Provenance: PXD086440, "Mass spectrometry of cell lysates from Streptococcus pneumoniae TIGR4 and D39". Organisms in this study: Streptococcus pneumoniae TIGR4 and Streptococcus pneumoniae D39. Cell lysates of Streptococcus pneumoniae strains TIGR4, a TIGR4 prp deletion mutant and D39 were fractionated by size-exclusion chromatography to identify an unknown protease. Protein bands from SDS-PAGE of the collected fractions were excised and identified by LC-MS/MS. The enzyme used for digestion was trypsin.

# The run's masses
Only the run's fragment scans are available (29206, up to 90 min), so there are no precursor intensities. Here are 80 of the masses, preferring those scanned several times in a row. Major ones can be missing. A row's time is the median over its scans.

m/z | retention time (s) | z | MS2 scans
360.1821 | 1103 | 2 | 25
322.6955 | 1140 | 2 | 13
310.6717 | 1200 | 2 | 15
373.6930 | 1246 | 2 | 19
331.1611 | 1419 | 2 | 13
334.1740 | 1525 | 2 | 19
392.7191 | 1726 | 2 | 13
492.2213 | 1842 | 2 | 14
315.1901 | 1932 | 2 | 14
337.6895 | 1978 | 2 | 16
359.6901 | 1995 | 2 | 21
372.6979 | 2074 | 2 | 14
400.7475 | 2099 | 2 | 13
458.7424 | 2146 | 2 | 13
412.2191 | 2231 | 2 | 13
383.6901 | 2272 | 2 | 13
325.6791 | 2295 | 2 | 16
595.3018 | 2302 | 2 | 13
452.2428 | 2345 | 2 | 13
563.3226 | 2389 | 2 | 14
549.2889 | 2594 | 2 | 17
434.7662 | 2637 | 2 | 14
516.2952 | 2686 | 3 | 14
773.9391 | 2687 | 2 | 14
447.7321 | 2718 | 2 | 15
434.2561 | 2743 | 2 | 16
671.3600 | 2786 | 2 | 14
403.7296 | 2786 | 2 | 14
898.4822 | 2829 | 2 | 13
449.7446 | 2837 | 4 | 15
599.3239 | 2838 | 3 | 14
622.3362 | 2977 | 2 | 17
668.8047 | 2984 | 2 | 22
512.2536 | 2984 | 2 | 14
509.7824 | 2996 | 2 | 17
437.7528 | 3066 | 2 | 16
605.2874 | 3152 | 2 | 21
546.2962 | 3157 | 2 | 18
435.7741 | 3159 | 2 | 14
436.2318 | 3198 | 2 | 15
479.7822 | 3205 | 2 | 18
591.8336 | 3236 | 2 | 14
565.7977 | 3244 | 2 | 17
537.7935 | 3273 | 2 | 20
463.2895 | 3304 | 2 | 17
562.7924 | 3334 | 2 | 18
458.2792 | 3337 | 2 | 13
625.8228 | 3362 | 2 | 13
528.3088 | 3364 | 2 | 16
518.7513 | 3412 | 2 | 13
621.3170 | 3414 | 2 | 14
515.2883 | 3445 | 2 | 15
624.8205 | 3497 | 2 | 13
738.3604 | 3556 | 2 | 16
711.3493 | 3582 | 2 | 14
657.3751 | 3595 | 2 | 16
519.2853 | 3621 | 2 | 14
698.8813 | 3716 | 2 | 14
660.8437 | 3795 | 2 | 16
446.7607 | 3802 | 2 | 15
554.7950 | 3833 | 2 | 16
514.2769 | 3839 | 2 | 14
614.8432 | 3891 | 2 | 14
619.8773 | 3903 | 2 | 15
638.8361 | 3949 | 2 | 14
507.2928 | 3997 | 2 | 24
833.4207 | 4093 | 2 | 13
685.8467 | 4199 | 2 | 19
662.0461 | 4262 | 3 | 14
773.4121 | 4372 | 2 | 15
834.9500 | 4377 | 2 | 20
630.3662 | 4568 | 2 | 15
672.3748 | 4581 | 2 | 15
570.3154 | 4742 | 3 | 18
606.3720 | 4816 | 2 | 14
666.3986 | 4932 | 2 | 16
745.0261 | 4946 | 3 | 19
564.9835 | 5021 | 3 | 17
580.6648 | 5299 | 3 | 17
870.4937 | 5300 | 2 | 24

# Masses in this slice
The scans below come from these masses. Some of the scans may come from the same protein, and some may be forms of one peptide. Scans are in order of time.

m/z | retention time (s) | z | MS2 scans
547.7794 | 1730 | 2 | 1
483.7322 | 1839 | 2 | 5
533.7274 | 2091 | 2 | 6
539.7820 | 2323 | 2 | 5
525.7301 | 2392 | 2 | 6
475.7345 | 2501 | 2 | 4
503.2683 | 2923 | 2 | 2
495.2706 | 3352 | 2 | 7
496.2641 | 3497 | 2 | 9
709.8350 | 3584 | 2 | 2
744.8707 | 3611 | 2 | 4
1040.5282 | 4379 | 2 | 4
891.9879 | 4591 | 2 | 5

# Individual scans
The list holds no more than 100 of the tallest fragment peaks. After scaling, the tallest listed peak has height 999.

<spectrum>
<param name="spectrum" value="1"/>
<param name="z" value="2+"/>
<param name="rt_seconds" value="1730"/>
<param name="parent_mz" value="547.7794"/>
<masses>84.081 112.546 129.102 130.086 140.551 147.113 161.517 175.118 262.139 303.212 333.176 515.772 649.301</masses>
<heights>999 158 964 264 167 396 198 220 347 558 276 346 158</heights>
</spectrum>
Top hit: KASM[+15.9949]QSIADK
Match confidence: 90%
Protein: Peptidase T (pepT, Q97R31)
Fragment matches: y1 at 147.113 | y2 at 262.139 | y3 at 333.176 | b6 at 649.301 | y1-H2O at 129.102 | y1-NH3 at 130.086 | immonium K-NH3 at 84.081

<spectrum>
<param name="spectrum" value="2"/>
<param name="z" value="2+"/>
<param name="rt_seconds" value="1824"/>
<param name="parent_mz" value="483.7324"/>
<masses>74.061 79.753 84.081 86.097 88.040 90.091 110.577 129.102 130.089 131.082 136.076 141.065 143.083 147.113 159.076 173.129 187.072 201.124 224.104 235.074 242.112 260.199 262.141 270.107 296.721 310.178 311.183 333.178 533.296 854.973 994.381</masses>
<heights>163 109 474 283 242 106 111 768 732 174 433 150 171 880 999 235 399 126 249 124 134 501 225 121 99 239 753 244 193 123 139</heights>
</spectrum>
Compared with scan 1, this peptide measures about 128.09 Da lighter. The peaks in common include that scan's y1, y2 and y3.
Top hit: ASM[+15.9949]QSIADK
Match confidence: 99%
Protein: Peptidase T (pepT, Q97R31)
Fragment matches: y1 at 147.113 | y2 at 262.141 | y3 at 333.178 | y5 at 533.296 | b2 at 159.076 | y1-H2O at 129.102 | b2-H2O at 141.065 | b3-CH4SO at 242.112 | a2 at 131.082 | immonium K-NH3 at 84.081 | immonium L/I at 86.097 | immonium D at 88.040

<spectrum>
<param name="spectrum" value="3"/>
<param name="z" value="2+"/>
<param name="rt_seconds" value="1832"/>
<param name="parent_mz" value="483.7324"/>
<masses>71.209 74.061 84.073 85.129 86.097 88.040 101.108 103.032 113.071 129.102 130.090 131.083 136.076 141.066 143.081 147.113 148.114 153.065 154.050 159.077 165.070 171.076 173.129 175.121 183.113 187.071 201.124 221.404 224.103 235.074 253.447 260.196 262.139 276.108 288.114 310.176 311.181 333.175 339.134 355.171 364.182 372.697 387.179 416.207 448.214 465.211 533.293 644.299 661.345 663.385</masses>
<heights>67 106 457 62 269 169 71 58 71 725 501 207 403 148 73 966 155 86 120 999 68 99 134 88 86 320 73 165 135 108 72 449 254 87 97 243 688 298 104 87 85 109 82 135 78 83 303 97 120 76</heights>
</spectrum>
The same precursor as scan 2 and at about the same time. The peaks in common include scan 2's b2, y1, y2, y3 and y5.
Top hit: ASM[+15.9949]QSIADK
Match confidence: 99%
Protein: Peptidase T (pepT, Q97R31)
Fragment matches: y1 at 147.113 | y2 at 262.139 | y3 at 333.175 | y5 at 533.293 | y6 at 661.345 | y8++ at 448.214 | b2 at 159.077 | y1-H2O at 129.102 | b2-H2O at 141.066 | a2 at 131.083 | immonium L/I at 86.097 | immonium D at 88.040 | immonium K at 101.108 | y1 isotope at 148.114

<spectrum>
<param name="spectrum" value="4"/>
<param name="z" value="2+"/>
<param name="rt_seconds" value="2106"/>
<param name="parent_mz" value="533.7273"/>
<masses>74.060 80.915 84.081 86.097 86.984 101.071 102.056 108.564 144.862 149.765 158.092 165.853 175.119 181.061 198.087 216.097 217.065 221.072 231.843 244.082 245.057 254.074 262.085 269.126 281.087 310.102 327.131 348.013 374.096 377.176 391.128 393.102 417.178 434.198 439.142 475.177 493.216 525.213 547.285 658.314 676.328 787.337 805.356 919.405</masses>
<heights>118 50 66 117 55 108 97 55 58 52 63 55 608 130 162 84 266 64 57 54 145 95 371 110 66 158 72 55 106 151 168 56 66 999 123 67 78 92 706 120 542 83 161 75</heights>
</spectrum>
Top hit: M[+15.9949]NEELGSDR
Match confidence: 99%
Protein: Peptidase T (pepT, Q97R31)
Fragment matches: y1 at 175.119 | y3 at 377.176 | y4 at 434.198 | y5 at 547.285 | y6 at 676.328 | y7 at 805.356 | y8 at 919.405 | b2 at 262.085 | b3 at 391.128 | y1-NH3 at 158.092 | y4-NH3 at 417.178 | y6-H2O at 658.314 | b2-CH4SO at 198.087 | b2-NH3 at 245.057 | b3-CH4SO at 327.131 | b3-NH3 at 374.096 | precursor-NH3++ at 525.213 | immonium L/I at 86.097 | immonium E at 102.056

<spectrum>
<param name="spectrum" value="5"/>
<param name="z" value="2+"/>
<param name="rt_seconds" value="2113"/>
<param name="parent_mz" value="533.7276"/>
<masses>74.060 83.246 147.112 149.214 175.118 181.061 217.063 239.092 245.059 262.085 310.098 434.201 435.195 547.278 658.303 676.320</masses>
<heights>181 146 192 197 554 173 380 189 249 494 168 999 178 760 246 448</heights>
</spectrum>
The same precursor as scan 4 and at about the same time. Shared peaks include that scan's b2, y1, y4, y5 and y6.
Top hit: M[+15.9949]NEELGSDR
Match confidence: 99%
Protein: Peptidase T (pepT, Q97R31)
Fragment matches: y1 at 175.118 | y4 at 434.201 | y5 at 547.278 | y6 at 676.320 | b2 at 262.085 | y6-H2O at 658.303 | b2-NH3 at 245.059

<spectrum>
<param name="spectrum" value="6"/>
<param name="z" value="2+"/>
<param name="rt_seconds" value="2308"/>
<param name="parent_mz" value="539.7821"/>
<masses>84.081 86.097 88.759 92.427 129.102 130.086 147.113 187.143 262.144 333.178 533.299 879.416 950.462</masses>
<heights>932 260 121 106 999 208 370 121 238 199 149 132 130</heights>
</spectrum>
Compared with scan 1, this peptide measures about 15.99 Da lighter. Shared peaks include that scan's y1, y2 and y3.
Top hit: KASMQSIADK
Match confidence: 85%
Not ruled out: KAAM[+15.9949]QSIADK (15%)
Different peptides fit this precursor.
Protein: Peptidase T (pepT, Q97R31)
Fragment matches under the best match: y1 at 147.113 | y2 at 262.144 | y3 at 333.178 | y5 at 533.299 | y8 at 879.416 | y9 at 950.462 | y1-H2O at 129.102 | y1-NH3 at 130.086 | immonium K-NH3 at 84.081 | immonium L/I at 86.097

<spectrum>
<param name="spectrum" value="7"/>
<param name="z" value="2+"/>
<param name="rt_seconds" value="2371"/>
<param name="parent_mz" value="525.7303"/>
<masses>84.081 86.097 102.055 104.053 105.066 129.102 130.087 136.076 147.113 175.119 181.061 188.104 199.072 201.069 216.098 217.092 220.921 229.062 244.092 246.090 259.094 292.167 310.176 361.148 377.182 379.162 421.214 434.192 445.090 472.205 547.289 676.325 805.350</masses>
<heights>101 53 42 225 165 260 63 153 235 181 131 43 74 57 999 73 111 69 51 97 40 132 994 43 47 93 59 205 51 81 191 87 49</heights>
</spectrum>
Relative to scan 4, the neutral mass is about 15.99 Da lighter. Shared peaks include that scan's y1, y3, y4, y5 and y6. Moved by the same mass: scan 4's b2 to 246.090.
Top hit: MNEELGSDR
Match confidence: 99%
Protein: Peptidase T (pepT, Q97R31)
Fragment matches: y1 at 175.119 | y3 at 377.182 | y4 at 434.192 | y5 at 547.289 | y6 at 676.325 | b2 at 246.090 | b2-NH3 at 229.062 | immonium L/I at 86.097 | immonium E at 102.055 | immonium M at 104.053

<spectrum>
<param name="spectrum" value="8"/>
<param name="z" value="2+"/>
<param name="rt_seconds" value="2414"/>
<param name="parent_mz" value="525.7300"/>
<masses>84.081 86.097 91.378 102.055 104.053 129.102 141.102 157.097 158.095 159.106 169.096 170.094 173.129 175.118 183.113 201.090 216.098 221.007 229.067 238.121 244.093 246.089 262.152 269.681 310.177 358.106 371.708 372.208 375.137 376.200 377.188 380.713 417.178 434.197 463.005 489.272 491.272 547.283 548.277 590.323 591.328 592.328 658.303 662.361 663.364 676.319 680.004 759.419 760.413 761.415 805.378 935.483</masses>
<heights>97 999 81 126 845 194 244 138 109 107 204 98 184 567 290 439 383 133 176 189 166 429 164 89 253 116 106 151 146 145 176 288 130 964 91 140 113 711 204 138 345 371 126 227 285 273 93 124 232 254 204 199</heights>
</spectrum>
The same precursor as scan 7. Recurring here: that scan's b2, y1, y4, y5 and y6.
Top hit: MNEELGSDR
Match confidence: 99%
Protein: Peptidase T (pepT, Q97R31)
Fragment matches: y1 at 175.118 | y4 at 434.197 | y5 at 547.283 | y6 at 676.319 | y7 at 805.378 | b2 at 246.089 | b3 at 375.137 | y1-NH3 at 158.095 | y4-NH3 at 417.178 | y6-H2O at 658.303 | b2-NH3 at 229.067 | b3-NH3 at 358.106 | int NE-CO at 216.098 | int NE at 244.093 | immonium L/I at 86.097 | immonium E at 102.055 | immonium M at 104.053

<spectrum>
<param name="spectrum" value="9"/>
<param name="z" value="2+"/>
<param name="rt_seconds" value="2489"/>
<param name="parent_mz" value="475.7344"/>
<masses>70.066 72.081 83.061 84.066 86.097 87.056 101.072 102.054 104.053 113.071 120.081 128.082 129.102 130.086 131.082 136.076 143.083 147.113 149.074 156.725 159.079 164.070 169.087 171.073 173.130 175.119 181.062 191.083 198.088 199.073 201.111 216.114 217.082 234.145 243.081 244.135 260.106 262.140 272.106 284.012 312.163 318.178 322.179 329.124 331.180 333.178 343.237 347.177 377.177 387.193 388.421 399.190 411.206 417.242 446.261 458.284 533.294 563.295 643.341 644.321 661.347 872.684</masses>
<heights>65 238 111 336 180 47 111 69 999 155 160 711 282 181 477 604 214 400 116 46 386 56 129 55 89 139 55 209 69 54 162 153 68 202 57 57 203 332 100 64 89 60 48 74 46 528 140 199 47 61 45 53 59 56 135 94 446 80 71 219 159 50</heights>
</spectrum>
Compared with scan 2, the neutral mass is about 16.00 Da lighter. Shared peaks include that scan's b2, y1, y2, y3 and y5.
Top hit: ASMQSIADK
Match confidence: 95%
Not ruled out: AAM[+15.9949]QSIADK (5%)
Different peptides fit this precursor.
Protein: Peptidase T (pepT, Q97R31)
Fragment matches under the best match: y1 at 147.113 | y2 at 262.140 | y3 at 333.178 | y4 at 446.261 | y5 at 533.294 | y6 at 661.347 | y6++ at 331.180 | b2 at 159.079 | y1-H2O at 129.102 | y1-NH3 at 130.086 | y6-H2O at 643.341 | y6-NH3 at 644.321 | b3-H2O at 272.106 | a2 at 131.082 | int MQ at 260.106 | immonium L/I at 86.097 | immonium Q at 101.072 | immonium M at 104.053

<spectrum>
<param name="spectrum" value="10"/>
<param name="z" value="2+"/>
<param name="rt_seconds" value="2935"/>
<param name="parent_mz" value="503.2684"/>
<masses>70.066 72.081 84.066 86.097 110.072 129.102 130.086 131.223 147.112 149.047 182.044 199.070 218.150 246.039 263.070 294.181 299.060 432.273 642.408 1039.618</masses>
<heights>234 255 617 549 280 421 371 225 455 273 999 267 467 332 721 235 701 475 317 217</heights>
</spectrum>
Top hit: DM[+15.9949]TPITIAK
Match confidence: 99%
Protein: Peptidase T (pepT, Q97R31)
Fragment matches: y1 at 147.112 | y2 at 218.150 | y4 at 432.273 | y6 at 642.408 | b2 at 263.070 | y1-H2O at 129.102 | y1-NH3 at 130.086 | b2-CH4SO at 199.070 | immonium P at 70.066 | immonium L/I at 86.097

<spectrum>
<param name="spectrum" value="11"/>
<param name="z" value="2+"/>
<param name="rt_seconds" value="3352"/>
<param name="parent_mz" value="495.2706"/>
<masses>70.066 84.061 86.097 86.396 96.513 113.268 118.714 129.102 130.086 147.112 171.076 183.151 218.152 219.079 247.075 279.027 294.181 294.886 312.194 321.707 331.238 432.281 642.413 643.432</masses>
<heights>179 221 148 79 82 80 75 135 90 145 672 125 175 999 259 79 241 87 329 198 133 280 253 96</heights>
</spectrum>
Compared with scan 10, this peptide measures about 16.00 Da lighter. Recurring here: scan 10's y1, y2, y4 and y6. Shifted by that mass: scan 10's b2 to 247.075.
Top hit: DMTPITIAK
Match confidence: 99%
Protein: Peptidase T (pepT, Q97R31)
Fragment matches: y1 at 147.112 | y2 at 218.152 | y3 at 331.238 | y4 at 432.281 | y6 at 642.413 | y6++ at 321.707 | b2 at 247.075 | y1-H2O at 129.102 | y1-NH3 at 130.086 | a2 at 219.079 | int TPI-H2O at 294.181 | int TPI at 312.194 | immonium P at 70.066 | immonium L/I at 86.097

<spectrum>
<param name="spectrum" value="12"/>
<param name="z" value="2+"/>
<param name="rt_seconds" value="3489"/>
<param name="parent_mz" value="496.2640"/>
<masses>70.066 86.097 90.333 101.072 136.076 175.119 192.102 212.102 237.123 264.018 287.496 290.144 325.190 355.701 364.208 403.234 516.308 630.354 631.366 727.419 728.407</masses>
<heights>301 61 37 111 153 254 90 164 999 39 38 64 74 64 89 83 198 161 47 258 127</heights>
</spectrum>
Top hit: TYPNLLDR
Match confidence: 99%
Protein: Peptidase T (pepT, Q97R31)
Fragment matches: y1 at 175.119 | y2 at 290.144 | y3 at 403.234 | y4 at 516.308 | y5 at 630.354 | y6 at 727.419 | y6++ at 364.208 | y6-NH3++ at 355.701 | a2 at 237.123 | int PN at 212.102 | immonium P at 70.066 | immonium L/I at 86.097 | immonium Y at 136.076

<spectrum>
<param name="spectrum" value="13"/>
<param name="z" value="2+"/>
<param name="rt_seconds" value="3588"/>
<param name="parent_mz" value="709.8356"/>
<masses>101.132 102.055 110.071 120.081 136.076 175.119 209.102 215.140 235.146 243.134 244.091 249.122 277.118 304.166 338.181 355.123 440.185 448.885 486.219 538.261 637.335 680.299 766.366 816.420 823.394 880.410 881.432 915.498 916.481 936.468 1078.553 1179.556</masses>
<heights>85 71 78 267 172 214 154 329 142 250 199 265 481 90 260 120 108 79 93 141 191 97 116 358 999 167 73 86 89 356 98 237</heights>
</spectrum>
Top hit: FEYVSLQTM[+15.9949]ER
Match confidence: 99%
Protein: Peptidase T (pepT, Q97R31)
Fragment matches: y1 at 175.119 | y2 at 304.166 | y5 at 680.299 | y7 at 880.410 | b2 at 277.118 | b3 at 440.185 | y7-CH4SO at 816.420 | y9-CH4SO at 1078.553 | a2 at 249.122 | immonium E at 102.055 | immonium F at 120.081 | immonium Y at 136.076

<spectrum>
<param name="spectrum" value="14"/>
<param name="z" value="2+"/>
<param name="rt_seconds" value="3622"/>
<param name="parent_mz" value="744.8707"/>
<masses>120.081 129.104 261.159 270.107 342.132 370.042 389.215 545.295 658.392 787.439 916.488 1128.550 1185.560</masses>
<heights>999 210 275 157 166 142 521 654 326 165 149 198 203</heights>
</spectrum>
Top hit: VGFGPDEEIGVGANK
Match confidence: 99%
Protein: Peptidase T (pepT, Q97R31)
Fragment matches: y2 at 261.159 | y4 at 389.215 | y6 at 545.295 | y7 at 658.392 | y8 at 787.439 | y9 at 916.488 | y11 at 1128.550 | y12 at 1185.560 | a2 at 129.104 | int GPD at 270.107 | int PDE at 342.132 | immonium F at 120.081

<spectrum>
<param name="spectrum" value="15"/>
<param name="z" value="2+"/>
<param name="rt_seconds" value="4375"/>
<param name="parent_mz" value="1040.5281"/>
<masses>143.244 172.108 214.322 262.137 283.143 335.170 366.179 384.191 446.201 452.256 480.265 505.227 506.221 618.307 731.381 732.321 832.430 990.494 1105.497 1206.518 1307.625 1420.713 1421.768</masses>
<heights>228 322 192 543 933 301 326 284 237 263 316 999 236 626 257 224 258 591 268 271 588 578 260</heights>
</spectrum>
Top hit: YPGQTLITTDGTTLLGADDK
Match confidence: 90%
Protein: Peptidase T (pepT, Q97R31)
Fragment matches: y2 at 262.137 | y5 at 505.227 | y6 at 618.307 | y7 at 731.381 | y8 at 832.430 | y10 at 990.494 | y13 at 1307.625 | y14 at 1420.713 | b4 at 446.201

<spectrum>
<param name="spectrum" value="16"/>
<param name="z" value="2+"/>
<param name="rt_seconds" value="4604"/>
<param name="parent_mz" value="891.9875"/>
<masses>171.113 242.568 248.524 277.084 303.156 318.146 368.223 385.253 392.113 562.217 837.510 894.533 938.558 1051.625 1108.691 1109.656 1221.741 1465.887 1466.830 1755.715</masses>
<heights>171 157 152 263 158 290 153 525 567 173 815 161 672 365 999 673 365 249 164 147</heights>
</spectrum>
Top hit: AVM[+15.9949]EDLGITPIIEPIR
Match confidence: 90%
Protein: Peptidase T (pepT, Q97R31)
Fragment matches: y3 at 385.253 | y7 at 837.510 | y8 at 938.558 | y9 at 1051.625 | y10 at 1108.691 | y11 at 1221.741 | b2 at 171.113 | b3 at 318.146 | b5 at 562.217 | y3-NH3 at 368.223 | int M[+15.9949]E at 277.084

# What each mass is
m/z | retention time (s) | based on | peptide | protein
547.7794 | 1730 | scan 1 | KASM[+15.9949]QSIADK | pepT
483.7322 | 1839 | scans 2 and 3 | ASM[+15.9949]QSIADK | pepT
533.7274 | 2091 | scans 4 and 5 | M[+15.9949]NEELGSDR | pepT
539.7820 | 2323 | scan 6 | KASMQSIADK | pepT
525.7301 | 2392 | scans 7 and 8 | MNEELGSDR | pepT
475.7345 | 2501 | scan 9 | ASMQSIADK | pepT
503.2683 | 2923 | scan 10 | DM[+15.9949]TPITIAK | pepT
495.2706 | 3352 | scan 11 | DMTPITIAK | pepT
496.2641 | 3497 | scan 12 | TYPNLLDR | pepT
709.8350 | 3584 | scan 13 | FEYVSLQTM[+15.9949]ER | pepT
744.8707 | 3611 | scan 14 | VGFGPDEEIGVGANK | pepT
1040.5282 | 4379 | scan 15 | YPGQTLITTDGTTLLGADDK | pepT
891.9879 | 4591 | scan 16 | AVM[+15.9949]EDLGITPIIEPIR | pepT

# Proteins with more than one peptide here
- Scans 1, 2, 3, 4, 5, 6, 7, 8, 9, 10, 11, 12, 13, 14, 15 and 16: 9 peptides of Peptidase T (pepT, Q97R31). These scans cover residues 2-9, 125-144, 170-184, 294-312, 331-355 and 384-394 of its 407 residues.